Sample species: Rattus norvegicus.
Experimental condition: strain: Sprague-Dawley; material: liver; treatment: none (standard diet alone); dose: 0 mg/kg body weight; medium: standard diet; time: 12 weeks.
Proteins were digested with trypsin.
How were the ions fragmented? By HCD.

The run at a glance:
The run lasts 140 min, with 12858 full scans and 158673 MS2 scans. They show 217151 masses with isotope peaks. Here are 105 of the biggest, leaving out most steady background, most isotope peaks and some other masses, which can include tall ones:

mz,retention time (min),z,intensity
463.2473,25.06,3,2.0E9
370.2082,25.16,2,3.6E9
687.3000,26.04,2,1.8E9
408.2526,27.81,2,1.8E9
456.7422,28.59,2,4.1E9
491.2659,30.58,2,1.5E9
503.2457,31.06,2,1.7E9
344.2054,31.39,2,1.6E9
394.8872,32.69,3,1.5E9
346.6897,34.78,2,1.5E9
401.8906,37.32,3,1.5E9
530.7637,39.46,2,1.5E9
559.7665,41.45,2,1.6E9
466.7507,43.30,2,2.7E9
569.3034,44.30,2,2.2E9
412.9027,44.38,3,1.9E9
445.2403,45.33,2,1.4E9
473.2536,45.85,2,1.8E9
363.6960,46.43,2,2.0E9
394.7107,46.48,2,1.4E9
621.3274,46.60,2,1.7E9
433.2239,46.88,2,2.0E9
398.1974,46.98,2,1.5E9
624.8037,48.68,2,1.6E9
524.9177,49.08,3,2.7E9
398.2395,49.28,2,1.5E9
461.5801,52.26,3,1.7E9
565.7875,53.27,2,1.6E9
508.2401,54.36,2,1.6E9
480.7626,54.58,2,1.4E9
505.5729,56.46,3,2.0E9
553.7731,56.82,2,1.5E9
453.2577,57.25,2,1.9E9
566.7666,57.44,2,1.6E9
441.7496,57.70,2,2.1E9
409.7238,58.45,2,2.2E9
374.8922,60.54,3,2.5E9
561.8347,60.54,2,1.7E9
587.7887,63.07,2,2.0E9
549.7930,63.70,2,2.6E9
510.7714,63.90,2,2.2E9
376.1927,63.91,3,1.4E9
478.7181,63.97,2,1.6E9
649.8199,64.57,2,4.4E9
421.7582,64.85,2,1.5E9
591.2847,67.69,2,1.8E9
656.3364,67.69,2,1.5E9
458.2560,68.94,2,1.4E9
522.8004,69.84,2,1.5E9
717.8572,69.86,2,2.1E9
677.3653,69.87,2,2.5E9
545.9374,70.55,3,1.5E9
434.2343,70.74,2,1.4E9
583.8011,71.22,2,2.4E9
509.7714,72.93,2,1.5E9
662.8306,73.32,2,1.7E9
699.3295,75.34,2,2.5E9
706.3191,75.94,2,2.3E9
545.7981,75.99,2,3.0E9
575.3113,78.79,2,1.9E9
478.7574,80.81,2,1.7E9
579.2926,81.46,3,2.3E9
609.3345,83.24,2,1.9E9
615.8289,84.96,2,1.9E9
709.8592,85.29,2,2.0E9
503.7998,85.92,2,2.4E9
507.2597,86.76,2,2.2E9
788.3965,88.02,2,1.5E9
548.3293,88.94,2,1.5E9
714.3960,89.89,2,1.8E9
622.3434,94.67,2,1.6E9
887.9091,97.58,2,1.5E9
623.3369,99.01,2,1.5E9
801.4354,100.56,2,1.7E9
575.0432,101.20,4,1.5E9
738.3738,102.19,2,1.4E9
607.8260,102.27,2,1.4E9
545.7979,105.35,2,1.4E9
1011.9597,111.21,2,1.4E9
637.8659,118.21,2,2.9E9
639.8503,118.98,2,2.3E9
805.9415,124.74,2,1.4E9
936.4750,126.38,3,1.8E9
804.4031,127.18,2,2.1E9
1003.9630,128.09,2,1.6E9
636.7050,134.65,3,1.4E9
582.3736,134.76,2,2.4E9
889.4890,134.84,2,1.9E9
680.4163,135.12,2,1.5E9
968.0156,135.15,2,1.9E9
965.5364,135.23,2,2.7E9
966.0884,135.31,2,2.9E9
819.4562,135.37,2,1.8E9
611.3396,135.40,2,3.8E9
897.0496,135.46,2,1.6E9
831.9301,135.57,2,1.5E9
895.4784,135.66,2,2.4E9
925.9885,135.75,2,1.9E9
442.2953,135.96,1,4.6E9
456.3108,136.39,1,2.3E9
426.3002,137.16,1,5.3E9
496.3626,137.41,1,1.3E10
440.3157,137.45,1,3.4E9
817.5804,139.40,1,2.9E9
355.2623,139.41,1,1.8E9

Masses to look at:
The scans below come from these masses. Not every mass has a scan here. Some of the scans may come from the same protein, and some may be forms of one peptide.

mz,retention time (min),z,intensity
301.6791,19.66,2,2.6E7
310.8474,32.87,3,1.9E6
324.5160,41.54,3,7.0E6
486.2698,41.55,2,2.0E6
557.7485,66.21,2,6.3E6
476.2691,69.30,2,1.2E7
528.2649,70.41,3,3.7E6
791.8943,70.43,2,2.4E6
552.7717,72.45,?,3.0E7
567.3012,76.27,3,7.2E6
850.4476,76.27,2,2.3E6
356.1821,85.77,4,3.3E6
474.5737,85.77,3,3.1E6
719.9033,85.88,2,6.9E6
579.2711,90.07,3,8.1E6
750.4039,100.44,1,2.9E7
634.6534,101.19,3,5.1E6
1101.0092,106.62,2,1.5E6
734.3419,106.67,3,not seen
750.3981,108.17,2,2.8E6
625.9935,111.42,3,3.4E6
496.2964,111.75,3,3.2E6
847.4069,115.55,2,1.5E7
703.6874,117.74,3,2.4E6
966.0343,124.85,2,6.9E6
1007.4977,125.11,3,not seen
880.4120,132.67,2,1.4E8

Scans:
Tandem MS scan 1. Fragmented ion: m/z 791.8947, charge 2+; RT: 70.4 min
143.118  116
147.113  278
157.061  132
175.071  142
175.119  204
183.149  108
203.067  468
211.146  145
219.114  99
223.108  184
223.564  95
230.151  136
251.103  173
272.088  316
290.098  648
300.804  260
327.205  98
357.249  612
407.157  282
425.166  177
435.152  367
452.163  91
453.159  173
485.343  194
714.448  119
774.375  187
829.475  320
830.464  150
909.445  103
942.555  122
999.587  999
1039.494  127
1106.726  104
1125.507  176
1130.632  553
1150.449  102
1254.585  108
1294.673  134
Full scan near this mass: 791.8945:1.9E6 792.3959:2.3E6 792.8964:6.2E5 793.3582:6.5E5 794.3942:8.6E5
Ranked matches: {"SDSYMGLDQTKPLK": "99%"}
From: SEC63 homolog, protein translocation regulator (Sec63, A0A8I5ZYJ9)
Marked peaks: 999.587 [y9], 290.098 [b3], 357.249 [y3], 1130.632 [y10], 203.067 [b2], 435.152 [b4-H2O], 829.475 [y7], 272.088 [b3-H2O], 147.113 [y1], 485.343 [y4], 223.108 [internal-SY-CO], 425.166 [a4], 453.159 [b4], 251.103 [internal-SY], 175.071 [a2], 230.151 [internal-TK], 942.555 [y8], 714.448 [y6], 327.205 [internal-TKP]

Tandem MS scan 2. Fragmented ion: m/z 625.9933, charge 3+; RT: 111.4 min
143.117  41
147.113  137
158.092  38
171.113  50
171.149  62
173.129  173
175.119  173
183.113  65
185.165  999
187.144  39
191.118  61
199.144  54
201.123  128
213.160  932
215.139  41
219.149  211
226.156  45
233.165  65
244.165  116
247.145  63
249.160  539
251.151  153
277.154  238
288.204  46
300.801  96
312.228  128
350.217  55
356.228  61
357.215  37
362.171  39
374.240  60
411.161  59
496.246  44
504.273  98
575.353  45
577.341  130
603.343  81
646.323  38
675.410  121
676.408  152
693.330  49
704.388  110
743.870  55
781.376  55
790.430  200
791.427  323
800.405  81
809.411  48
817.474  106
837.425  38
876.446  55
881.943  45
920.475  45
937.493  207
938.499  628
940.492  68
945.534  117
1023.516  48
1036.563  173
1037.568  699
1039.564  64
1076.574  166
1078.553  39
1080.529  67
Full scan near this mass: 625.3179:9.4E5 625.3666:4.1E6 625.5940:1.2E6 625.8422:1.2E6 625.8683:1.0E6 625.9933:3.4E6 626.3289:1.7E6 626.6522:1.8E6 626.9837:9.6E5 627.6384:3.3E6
Ranked matches: {"IYITDGHMQLTVLTDR": "99%"}
From: Alpha-mannosidase (Man2b1, F7FG85)
Marked peaks: 249.160 [a2], 277.154 [b2], 175.119 [y1], 1076.574 [y9], 945.534 [y8], 704.388 [y6], 817.474 [y7], 504.273 [y4], 800.405 [b7], 603.343 [y5], 411.161 [internal-TDGH], 743.870 [y13++], 881.943 [y15++], 496.246 [y13+++], 158.092 [y1-NH3]
Probable co-eluting peptide: LVVFDTSLQVK (2+, m/z 624.86): 147.113 [y1], 213.160 [b2], 312.228 [b3], 374.240 [y3], 790.430 [y7], 937.493 [y8], 1036.563 [y9]

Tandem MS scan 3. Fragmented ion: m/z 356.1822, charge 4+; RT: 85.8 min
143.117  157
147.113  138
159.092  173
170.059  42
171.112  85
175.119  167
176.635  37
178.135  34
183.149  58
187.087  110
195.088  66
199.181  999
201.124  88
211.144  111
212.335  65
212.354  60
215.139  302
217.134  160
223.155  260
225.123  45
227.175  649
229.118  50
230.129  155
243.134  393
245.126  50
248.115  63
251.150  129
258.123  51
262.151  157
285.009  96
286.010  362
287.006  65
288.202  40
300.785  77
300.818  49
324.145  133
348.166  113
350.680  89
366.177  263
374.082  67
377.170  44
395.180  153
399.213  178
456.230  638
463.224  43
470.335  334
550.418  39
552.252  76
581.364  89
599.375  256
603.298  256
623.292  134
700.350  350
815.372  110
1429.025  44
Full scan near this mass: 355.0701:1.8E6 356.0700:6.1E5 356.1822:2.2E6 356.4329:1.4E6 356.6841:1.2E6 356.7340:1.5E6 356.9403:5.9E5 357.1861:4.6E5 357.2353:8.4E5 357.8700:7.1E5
Ranked matches: {"VAWHIDPFGHSR": "99%"}
From: Alpha-mannosidase (Man2b1, F7FG85)
Marked peaks: 456.230 [y4], 700.350 [y6], 366.177 [internal-HID], 603.298 [y5], 399.213 [y3], 159.092 [immonium W], 175.119 [y1], 143.117 [a2], 262.151 [y2], 395.180 [internal-AWH], 815.372 [y7], 350.680 [y6++], 171.112 [b2], 552.252 [internal-WHID], 245.126 [y2-NH3]

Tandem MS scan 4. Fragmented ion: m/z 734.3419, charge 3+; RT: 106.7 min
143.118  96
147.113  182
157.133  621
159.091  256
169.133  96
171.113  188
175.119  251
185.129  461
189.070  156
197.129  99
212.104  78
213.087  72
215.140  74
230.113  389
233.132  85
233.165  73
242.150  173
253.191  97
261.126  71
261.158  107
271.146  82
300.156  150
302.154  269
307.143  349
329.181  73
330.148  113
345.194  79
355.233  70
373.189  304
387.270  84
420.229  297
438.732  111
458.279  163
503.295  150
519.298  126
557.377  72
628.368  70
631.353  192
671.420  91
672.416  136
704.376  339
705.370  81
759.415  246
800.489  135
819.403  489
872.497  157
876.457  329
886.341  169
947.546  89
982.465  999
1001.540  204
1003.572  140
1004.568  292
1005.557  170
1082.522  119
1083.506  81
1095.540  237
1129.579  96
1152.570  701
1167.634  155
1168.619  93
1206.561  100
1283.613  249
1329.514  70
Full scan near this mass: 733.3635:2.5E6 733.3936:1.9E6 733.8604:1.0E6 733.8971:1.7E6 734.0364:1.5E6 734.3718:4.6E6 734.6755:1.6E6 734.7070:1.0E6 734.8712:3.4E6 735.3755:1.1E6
Ranked matches: {"[Gln->pyro-Glu]-QSKDDEAEWQELQQSIQR": "90%"}
From: SEC63 homolog, protein translocation regulator (Sec63, A0A8I5ZYJ9)
Marked peaks: 159.091 [immonium W], 175.119 [y1], 759.415 [y6], 1001.540 [y8], 631.353 [y5], 886.341 [b8], 872.497 [y7], 503.295 [y4], 213.087 [b4-NH3++], 1329.514 [b11]
Probable co-eluting peptide: LGEYGFQNAVLVR (2+, m/z 733.39): 171.113 [b2], 300.156 [b3], 387.270 [y3], 557.377 [y5], 671.420 [y6], 1003.572 [y9]

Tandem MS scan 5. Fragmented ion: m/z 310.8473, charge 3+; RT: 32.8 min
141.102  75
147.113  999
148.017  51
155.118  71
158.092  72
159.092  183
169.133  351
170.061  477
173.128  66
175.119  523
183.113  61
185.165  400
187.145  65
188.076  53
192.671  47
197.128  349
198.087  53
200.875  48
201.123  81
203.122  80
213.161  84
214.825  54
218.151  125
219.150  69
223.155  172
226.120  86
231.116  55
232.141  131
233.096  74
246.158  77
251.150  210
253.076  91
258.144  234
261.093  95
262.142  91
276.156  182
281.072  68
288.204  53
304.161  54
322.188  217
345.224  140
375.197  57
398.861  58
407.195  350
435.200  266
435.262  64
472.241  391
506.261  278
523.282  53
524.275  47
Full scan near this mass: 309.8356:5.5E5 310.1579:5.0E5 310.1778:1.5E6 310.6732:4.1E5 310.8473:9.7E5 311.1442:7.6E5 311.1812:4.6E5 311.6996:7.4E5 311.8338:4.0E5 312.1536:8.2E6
Ranked matches: unknown

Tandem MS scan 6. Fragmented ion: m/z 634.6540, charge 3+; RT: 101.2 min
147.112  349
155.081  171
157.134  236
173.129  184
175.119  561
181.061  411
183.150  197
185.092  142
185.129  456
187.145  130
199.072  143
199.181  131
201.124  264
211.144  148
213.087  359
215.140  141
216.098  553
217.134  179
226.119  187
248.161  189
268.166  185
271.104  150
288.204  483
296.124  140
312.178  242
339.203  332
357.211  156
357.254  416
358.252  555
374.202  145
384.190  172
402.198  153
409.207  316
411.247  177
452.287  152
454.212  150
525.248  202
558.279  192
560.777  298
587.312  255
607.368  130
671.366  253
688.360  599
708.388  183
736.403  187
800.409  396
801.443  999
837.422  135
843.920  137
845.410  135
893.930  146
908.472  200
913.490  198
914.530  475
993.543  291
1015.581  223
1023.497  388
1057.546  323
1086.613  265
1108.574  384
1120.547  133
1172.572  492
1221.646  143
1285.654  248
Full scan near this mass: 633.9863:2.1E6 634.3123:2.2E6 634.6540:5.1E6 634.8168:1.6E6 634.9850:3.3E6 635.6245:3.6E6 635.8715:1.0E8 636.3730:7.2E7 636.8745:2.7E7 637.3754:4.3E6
Ranked matches: {"SQGGSSLLDGSLELM[Oxidation]VHR": "99%"}
From: Alpha-mannosidase (Man2b1, F7FG85)
Marked peaks: 175.119 [y1], 216.098 [b2], 1172.572 [y10], 800.409 [y6], 1108.574 [y10-CH4SO], 1057.546 [y9], 993.543 [y9-CH4SO], 671.366 [y5], 1285.654 [y11], 312.178 [y2], 913.490 [y7], 558.279 [y4], 411.247 [y3], 199.072 [b2-NH3], 843.920 [y16++], 845.410 [b9], 607.368 [y5-CH4SO]

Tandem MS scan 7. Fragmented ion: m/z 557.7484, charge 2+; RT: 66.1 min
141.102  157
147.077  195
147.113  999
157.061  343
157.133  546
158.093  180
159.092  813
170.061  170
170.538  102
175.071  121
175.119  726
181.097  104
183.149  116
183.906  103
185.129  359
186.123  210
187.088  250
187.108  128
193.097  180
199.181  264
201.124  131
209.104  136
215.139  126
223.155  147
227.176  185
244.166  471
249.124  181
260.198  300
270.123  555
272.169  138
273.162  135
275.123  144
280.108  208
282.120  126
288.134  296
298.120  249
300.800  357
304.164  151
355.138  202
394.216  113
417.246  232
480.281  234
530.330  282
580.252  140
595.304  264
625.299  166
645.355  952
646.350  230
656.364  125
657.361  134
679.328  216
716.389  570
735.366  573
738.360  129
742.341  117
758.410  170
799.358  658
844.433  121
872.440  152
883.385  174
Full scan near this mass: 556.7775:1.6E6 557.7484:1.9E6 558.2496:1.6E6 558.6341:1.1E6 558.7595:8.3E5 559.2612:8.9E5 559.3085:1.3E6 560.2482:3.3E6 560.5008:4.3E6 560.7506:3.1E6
Ranked matches: {"EWGM[Oxidation]DGYIK": "99%"}
From: Procathepsin L (Ctsl, P07154)
Marked peaks: 147.113 [y1], 159.092 [immonium W], 799.358 [y7], 735.366 [y7-CH4SO], 260.198 [y2], 288.134 [a2], 595.304 [y5], 298.120 [b2-H2O], 480.281 [y4], 355.138 [b3-H2O], 742.341 [y6]

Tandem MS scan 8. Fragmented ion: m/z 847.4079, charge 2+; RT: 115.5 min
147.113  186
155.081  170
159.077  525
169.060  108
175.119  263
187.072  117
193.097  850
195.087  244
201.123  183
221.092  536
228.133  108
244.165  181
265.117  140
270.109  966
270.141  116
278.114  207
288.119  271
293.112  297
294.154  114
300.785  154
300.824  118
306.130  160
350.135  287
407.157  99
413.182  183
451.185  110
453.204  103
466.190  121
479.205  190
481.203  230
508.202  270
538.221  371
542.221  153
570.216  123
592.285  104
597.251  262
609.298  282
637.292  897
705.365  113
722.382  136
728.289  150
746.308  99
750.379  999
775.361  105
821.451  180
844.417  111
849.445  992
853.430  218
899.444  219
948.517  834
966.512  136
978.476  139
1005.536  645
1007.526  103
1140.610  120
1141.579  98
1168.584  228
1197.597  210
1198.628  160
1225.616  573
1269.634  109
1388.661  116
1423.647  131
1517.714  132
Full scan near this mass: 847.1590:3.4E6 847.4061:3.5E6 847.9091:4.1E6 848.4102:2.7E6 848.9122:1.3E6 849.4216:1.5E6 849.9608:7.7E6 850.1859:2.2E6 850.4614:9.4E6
Ranked matches: {"DLDHGVLVVGYGYEGT": "99%"}
From: Procathepsin L (Ctsl, P07154)
Marked peaks: 750.379 [b7], 849.445 [b8], 637.292 [b6], 193.097 [internal-GY-CO], 948.517 [b9], 1005.536 [b10], 1225.616 [b12], 221.092 [internal-GY], 159.077 [y2-H2O], 538.221 [b5], 293.112 [internal-YE], 350.135 [internal-GYE], 609.298 [a6], 288.119 [y3-H2O], 508.202 [y5-H2O], 195.087 [internal-HG], 481.203 [b4], 1168.584 [b11], 278.114 [internal-GYG], 201.123 [a2], 821.451 [a8], 306.130 [y3], 728.289 [y7-H2O], 265.117 [internal-YE-CO], 722.382 [a7], 1517.714 [b14], 1140.610 [a11], 187.072 [internal-EG], 1388.661 [b13], 294.154 [internal-HGV], 451.185 [y4-H2O], 169.060 [internal-EG-H2O], 746.308 [y7], 407.157 [internal-GYEG]

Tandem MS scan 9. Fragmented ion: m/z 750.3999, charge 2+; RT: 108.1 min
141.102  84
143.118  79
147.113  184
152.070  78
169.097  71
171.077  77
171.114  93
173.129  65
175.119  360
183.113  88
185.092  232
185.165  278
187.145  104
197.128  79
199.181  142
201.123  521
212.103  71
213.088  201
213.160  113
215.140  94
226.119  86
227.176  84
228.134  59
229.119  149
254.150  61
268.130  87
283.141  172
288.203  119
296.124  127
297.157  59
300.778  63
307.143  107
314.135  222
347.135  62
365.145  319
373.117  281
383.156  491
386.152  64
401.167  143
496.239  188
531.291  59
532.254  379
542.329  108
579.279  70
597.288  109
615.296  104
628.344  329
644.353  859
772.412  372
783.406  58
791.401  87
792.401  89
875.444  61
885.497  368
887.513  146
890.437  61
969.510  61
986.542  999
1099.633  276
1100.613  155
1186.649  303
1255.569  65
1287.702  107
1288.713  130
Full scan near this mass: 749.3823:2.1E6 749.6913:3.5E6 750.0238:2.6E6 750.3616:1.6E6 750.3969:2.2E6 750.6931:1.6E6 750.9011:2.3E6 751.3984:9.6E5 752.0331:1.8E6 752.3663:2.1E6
Ranked matches: {"DPTSITLQPMQIR": "99%"}
From: Alpha-mannosidase (Man2b1, F7FG85)
Marked peaks: 986.542 [y8], 644.353 [y5], 201.123 [internal-SI], 383.156 [b4-H2O], 772.412 [y6], 885.497 [y7], 175.119 [y1], 1186.649 [y10], 1099.633 [y9], 185.092 [a2], 314.135 [b3], 213.088 [b2], 496.239 [b5-H2O], 401.167 [b4], 1288.713 [y11 iso1], 296.124 [b3-H2O], 288.203 [y2], 597.288 [b6-H2O], 1287.702 [y11], 187.145 [internal-IT-CO], 615.296 [b6], 215.140 [internal-IT], 183.113 [internal-SI-H2O], 226.119 [internal-QP], 197.128 [internal-IT-H2O], 173.129 [internal-SI-CO], 969.510 [y8-NH3]

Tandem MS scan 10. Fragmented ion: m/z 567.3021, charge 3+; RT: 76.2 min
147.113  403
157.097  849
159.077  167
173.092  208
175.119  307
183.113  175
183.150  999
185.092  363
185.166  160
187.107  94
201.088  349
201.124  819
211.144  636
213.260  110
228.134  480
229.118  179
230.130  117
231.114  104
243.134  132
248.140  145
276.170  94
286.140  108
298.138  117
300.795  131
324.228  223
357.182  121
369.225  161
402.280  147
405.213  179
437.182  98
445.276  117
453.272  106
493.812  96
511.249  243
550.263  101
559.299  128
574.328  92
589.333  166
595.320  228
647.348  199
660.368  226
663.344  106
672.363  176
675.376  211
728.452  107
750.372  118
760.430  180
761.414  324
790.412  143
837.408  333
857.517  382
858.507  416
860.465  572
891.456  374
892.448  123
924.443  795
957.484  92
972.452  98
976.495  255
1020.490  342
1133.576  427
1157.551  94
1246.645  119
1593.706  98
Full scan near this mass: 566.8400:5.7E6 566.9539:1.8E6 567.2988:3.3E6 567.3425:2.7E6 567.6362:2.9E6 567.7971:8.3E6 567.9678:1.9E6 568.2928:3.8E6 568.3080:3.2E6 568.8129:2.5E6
Ranked matches: {"GVAEPLLETDTGDKVR": "99%"}
From: Alpha-mannosidase (Man2b1, F7FG85)
Marked peaks: 157.097 [b2], 228.134 [b3], 1133.576 [y10], 891.456 [y8], 1020.490 [y9], 175.119 [y1], 324.228 [internal-PLL], 675.376 [y6], 672.363 [y12++], 402.280 [y3], 790.412 [y7], 357.182 [b4], 1246.645 [y11], 298.138 [internal-AEP], 453.272 [internal-EPLL], 663.344 [y12-H2O++], 574.328 [y5]

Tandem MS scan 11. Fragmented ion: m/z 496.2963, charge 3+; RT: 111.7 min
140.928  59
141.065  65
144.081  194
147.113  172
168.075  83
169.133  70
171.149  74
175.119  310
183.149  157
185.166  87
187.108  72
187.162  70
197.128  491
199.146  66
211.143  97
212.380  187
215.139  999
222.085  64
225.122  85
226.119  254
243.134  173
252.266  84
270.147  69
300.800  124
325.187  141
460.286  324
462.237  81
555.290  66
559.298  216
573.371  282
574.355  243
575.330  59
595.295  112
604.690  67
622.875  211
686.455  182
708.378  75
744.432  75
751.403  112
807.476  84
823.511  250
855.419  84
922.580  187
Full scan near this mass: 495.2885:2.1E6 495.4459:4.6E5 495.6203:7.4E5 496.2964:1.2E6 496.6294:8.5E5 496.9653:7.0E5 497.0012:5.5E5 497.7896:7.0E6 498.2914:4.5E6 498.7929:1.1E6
Ranked matches: {"ELPPQVHLLTLAR": "99%"}
From: Alpha-mannosidase (Man2b1, F7FG85)
Marked peaks: 215.139 [a2], 460.286 [y4], 175.119 [y1], 573.371 [y5], 226.119 [internal-PQ], 823.511 [y7], 574.355 [y10++], 559.298 [internal-PPQVH], 622.875 [y11++], 922.580 [y8], 686.455 [y6], 243.134 [b2], 183.149 [internal-LP-CO], 325.187 [internal-PQV], 211.143 [internal-LP], 225.122 [b2-H2O], 575.330 [internal-PQVHL]

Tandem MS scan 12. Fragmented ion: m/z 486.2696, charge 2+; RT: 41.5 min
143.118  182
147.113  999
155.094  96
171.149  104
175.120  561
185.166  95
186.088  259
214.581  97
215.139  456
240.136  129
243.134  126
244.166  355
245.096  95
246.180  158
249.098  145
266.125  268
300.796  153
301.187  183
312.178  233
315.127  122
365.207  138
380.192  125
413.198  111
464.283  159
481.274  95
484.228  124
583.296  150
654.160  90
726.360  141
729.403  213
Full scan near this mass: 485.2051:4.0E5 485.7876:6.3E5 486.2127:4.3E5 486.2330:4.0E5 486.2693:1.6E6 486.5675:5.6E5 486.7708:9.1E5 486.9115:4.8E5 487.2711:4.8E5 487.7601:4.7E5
Ranked matches: {"LEHQFAVK": "99%"}
From: Alpha-mannosidase (Man2b1, F7FG85)
Marked peaks: 147.113 [y1], 215.139 [a2], 266.125 [internal-HQ], 729.403 [y6], 464.283 [y4], 246.180 [y2], 726.360 [b6], 365.207 [y6++], 243.134 [b2], 380.192 [b3], 484.228 [internal-HQFA]

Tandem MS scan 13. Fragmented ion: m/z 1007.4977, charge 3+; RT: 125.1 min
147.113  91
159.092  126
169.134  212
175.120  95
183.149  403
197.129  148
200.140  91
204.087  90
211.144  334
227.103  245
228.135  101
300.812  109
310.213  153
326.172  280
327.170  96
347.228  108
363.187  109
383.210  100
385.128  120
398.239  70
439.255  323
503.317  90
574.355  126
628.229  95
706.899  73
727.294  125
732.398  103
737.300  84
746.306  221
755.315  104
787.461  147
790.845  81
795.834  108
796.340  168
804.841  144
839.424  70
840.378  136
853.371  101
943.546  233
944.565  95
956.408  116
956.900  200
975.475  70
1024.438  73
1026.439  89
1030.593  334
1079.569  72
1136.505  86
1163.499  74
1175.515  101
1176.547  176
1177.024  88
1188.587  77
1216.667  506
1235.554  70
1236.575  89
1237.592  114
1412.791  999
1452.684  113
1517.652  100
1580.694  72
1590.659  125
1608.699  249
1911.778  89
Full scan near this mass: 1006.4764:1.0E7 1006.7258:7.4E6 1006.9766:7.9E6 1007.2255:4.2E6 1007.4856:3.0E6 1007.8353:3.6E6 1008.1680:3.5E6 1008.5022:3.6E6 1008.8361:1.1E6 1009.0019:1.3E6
Ranked matches: no peptide assigned

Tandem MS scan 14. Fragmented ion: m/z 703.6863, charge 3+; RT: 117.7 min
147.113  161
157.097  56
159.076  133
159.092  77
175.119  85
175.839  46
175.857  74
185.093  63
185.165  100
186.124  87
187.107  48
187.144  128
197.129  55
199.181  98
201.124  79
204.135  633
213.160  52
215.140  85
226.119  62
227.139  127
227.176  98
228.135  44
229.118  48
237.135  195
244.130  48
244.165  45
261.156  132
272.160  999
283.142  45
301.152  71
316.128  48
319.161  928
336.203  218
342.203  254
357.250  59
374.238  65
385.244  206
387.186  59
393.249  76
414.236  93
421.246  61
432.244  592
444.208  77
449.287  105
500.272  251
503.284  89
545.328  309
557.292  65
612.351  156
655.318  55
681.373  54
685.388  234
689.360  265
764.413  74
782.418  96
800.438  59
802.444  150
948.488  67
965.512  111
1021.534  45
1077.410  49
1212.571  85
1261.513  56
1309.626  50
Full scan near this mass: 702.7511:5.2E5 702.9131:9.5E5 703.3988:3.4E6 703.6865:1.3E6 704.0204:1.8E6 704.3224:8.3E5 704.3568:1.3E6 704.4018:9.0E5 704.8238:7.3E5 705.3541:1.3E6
Ranked matches: {"VHVLYSTPSC[Carbamidomethyl]YLWELNK": "99%"}
From: Alpha-mannosidase (Man2b1, F7FG85)
Marked peaks: 689.360 [y5], 336.203 [b3], 237.135 [b2], 147.113 [y1], 612.351 [b5], 802.444 [y6], 261.156 [y2], 965.512 [y7], 449.287 [b4], 782.418 [b7-H2O], 503.284 [y4], 1212.571 [y9], 159.092 [immonium W], 948.488 [y7-NH3], 374.238 [y3], 800.438 [b7], 655.318 [y10++], 681.373 [b6-H2O], 1309.626 [y10], 244.130 [y2-NH3]

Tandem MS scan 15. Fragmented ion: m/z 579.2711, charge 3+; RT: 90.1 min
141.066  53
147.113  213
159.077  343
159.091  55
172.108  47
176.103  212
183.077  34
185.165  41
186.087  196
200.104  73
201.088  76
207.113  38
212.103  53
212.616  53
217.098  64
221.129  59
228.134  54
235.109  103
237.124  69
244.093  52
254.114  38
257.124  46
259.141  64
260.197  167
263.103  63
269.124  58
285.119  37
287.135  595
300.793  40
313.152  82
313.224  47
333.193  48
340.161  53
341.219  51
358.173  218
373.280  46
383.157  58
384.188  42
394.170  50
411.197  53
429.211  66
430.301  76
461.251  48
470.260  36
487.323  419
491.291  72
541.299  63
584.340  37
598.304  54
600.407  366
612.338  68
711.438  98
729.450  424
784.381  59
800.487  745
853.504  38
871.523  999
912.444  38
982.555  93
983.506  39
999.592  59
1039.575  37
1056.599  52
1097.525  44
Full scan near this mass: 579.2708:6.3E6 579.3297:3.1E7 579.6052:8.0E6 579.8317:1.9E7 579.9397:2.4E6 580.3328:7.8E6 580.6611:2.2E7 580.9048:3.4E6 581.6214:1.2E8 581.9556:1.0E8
Ranked matches: {"FDQTFNAQWHQWK": "90%"}
From: Procathepsin L (Ctsl, P07154)
Marked peaks: 147.113 [y1], 235.109 [a2], 263.103 [b2], 784.381 [y5], 159.091 [immonium W], 598.304 [y4], 461.251 [y3], 333.193 [y2], 1097.525 [y8], 384.188 [y5-NH3++], 912.444 [y6]

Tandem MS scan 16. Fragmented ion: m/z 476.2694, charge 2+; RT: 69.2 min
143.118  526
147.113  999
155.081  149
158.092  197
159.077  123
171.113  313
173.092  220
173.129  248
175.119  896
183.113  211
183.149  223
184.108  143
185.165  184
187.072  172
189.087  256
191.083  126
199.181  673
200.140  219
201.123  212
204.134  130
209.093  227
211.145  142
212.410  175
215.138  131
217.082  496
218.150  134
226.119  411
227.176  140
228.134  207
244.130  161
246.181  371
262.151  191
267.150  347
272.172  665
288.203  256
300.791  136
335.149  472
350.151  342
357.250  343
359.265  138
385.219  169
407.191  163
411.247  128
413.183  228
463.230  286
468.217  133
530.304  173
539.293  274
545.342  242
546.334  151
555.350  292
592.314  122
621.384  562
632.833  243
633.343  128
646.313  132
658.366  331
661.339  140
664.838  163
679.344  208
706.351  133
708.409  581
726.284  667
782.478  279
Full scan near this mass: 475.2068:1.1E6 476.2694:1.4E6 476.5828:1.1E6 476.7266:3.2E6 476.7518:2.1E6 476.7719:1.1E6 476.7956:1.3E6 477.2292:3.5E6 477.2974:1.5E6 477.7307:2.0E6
Ranked matches: {"DKYWLVK": "98%"}
From: Procathepsin L (Ctsl, P07154)
Marked peaks: 147.113 [y1], 708.409 [y5], 226.119 [b2-H2O], 246.181 [y2], 545.342 [y4], 407.191 [b3], 244.130 [b2], 359.265 [y3], 706.351 [b5]

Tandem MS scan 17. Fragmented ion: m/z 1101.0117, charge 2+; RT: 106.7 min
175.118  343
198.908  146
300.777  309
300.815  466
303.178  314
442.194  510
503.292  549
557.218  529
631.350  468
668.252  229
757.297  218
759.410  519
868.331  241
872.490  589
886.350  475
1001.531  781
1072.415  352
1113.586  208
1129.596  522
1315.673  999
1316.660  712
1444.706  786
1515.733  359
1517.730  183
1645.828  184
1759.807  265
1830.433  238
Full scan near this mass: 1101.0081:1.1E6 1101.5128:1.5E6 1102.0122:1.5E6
Same neutral mass as scan 4, in a different charge state and at about the same time. The peaks in common include scan 4's b8, y1, y4, y5, y6, y7 and y8.
Ranked matches: {"[Gln->pyro-Glu]-QSKDDEAEWQELQQSIQR": "99%"}
From: SEC63 homolog, protein translocation regulator (Sec63, A0A8I5ZYJ9)
Marked peaks: 1315.673 [y10], 1444.706 [y11], 1001.531 [y8], 872.490 [y7], 503.292 [y4], 557.218 [b5], 1129.596 [y9], 759.410 [y6], 442.194 [b4], 886.350 [b8], 631.350 [y5], 1515.733 [y12], 1072.415 [b9], 175.118 [y1], 303.178 [y2], 1759.807 [y14], 868.331 [b8-H2O], 668.252 [b6-H2O], 757.297 [b7]

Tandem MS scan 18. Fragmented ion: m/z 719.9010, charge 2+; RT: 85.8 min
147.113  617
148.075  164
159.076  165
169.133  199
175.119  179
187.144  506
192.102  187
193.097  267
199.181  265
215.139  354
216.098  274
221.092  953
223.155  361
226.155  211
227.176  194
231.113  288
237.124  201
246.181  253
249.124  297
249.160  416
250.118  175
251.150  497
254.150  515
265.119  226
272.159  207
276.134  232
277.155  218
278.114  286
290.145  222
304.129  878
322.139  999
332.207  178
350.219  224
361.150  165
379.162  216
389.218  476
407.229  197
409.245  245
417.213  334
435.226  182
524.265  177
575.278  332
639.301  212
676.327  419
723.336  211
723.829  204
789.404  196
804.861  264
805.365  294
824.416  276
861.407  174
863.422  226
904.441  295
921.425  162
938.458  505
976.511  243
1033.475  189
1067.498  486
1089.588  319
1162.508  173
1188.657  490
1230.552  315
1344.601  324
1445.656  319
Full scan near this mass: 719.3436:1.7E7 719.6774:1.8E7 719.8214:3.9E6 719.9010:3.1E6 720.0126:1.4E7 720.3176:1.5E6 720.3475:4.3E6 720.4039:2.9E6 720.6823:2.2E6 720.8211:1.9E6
Ranked matches: {"HLVILSSVSDAAAR": "90%"}
From: Alpha-mannosidase (Man2b1, F7FG85)
Marked peaks: 251.150 [b2], 1188.657 [y12], 223.155 [a2], 1089.588 [y11], 976.511 [y10], 863.422 [y9], 350.219 [b3], 175.119 [y1], 332.207 [b3-H2O]
Probable co-eluting peptide: YGTLIYTNYENGKDDYVK (3+, m/z 719.34): 147.113 [y1], 221.092 [b2], 246.181 [y2], 322.139 [b3], 409.245 [y3], 435.226 [b4], 639.301 [y5], 824.416 [y7], 938.458 [y8], 1067.498 [y9], 1344.601 [y11], 1445.656 [y12]

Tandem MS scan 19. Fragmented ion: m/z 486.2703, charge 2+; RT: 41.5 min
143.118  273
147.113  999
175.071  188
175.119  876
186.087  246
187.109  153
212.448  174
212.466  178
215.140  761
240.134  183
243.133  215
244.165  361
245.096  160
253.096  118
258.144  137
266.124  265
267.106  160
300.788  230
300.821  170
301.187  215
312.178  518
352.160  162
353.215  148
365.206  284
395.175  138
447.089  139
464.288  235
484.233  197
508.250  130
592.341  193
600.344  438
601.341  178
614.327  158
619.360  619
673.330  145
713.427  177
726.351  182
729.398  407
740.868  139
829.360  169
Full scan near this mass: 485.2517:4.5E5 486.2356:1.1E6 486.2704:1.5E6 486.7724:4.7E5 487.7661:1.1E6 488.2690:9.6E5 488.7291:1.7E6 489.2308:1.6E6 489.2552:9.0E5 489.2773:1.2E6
The same precursor as scan 12 and at about the same time. The peaks in common include that scan's b2, b6, y1, y4, y6 and y6++.
Ranked matches: {"LEHQFAVK": "98%"}
From: Alpha-mannosidase (Man2b1, F7FG85)
Marked peaks: 147.113 [y1], 215.140 [a2], 729.398 [y6], 365.206 [y6++], 464.288 [y4], 243.133 [b2], 592.341 [y5], 726.351 [b6], 508.250 [b4]

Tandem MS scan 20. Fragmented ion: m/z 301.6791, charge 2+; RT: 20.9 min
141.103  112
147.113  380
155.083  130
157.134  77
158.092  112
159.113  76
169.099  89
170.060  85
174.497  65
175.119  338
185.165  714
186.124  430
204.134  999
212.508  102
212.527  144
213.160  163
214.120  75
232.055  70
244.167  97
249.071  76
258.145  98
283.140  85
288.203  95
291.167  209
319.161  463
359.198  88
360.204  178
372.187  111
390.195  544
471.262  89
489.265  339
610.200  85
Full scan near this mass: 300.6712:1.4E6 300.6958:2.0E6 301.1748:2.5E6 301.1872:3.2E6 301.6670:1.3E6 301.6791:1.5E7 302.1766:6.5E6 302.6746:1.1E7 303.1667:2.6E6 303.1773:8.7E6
Ranked matches: {"IGLASAA": "45%"}
From: Pepsinogen 5, group I (Pepsinogen A) (Pga3, A0A0G2JT02), if the peptide is right
Marked peaks: 319.161 [y4], 489.265 [y6], 471.262 [y6-H2O]

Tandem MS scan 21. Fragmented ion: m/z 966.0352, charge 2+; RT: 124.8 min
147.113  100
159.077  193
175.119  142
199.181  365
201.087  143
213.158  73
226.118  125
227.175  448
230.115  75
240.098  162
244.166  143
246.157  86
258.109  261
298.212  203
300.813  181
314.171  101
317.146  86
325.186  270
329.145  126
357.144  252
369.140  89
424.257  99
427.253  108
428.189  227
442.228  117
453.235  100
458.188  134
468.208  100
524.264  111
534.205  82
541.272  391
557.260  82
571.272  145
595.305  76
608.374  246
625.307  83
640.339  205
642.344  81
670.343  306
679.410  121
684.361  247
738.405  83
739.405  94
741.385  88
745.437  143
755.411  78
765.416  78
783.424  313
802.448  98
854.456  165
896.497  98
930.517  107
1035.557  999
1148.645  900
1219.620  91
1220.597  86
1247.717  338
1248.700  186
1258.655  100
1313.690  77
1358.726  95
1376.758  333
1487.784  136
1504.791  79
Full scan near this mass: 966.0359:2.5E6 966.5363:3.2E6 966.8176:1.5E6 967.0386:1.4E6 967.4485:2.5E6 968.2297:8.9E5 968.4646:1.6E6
Ranked matches: {"LLAEQEVLAPQVVLAHGGS": "99%"}
From: Alpha-mannosidase (Man2b1, F7FG85)
Marked peaks: 1035.557 [y11], 1148.645 [y12], 227.175 [b2], 541.272 [y6], 199.181 [a2], 1247.717 [y13], 1376.758 [y14], 783.424 [b7], 325.186 [internal-PQV], 258.109 [internal-EQ], 684.361 [b6], 608.374 [internal-PQVVLA], 428.189 [y5], 640.339 [y7], 298.212 [b3], 240.098 [internal-EQ-H2O], 201.087 [internal-AE], 1487.784 [y15-NH3], 458.188 [internal-AEQE], 329.145 [internal-AEQ], 226.118 [internal-PQ], 442.228 [internal-LAEQ], 427.253 [b4], 314.171 [internal-LAE], 424.257 [internal-PQVV], 896.497 [b8], 1358.726 [y14-H2O], 739.405 [y8], 1504.791 [y15], 765.416 [b7-H2O], 230.115 [internal-EQ-CO], 213.158 [internal-VL]

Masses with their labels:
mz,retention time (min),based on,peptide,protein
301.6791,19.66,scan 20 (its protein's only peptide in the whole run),IGLASAA (only a guess),"Pga3, if the peptide is right (rests on one peptide)"
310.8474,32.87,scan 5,not assigned,-
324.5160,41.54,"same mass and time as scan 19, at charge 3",LEHQFAVK,Man2b1
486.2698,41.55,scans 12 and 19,LEHQFAVK,Man2b1
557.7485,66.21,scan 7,EWGM[Oxidation]DGYIK,Ctsl
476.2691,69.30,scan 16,DKYWLVK,Ctsl
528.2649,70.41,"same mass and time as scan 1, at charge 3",SDSYMGLDQTKPLK,Sec63
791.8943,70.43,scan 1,SDSYMGLDQTKPLK,Sec63
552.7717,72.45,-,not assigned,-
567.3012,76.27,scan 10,GVAEPLLETDTGDKVR,Man2b1
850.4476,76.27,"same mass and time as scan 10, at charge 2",GVAEPLLETDTGDKVR,Man2b1
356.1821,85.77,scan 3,VAWHIDPFGHSR,Man2b1
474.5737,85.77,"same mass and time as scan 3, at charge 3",VAWHIDPFGHSR,Man2b1
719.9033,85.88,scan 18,HLVILSSVSDAAAR,Man2b1
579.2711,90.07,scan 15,FDQTFNAQWHQWK,Ctsl
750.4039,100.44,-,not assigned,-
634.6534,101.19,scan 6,SQGGSSLLDGSLELM[Oxidation]VHR,Man2b1
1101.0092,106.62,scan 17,[Gln->pyro-Glu]-QSKDDEAEWQELQQSIQR,Sec63
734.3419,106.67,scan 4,[Gln->pyro-Glu]-QSKDDEAEWQELQQSIQR,Sec63
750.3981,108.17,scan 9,DPTSITLQPMQIR,Man2b1
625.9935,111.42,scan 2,IYITDGHMQLTVLTDR,Man2b1
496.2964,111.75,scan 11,ELPPQVHLLTLAR,Man2b1
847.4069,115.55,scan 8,DLDHGVLVVGYGYEGT,Ctsl
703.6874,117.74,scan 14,VHVLYSTPSC[Carbamidomethyl]YLWELNK,Man2b1
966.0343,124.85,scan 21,LLAEQEVLAPQVVLAHGGS,Man2b1
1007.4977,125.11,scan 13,not assigned,-
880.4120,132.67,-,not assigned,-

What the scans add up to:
- Scans 1, 4 and 17: 2 peptides of SEC63 homolog, protein translocation regulator (Sec63, A0A8I5ZYJ9). These scans cover residues 605-622 and 700-713 of its 760 residues.
- Scans 2, 3, 6, 9, 10, 11, 12, 14, 18, 19 and 21: 10 peptides of Alpha-mannosidase (Man2b1, F7FG85). These scans cover residues 202-213, 360-376, 793-826, 835-850, 853-866, 869-887, 905-917, 927-934 and 996-1008 of its 1020 residues.
- Scans 7, 8, 15 and 16: 4 peptides of Procathepsin L (Ctsl, P07154). These scans cover residues 21-33, 273-288, 293-299 and 305-313 of its 334 residues.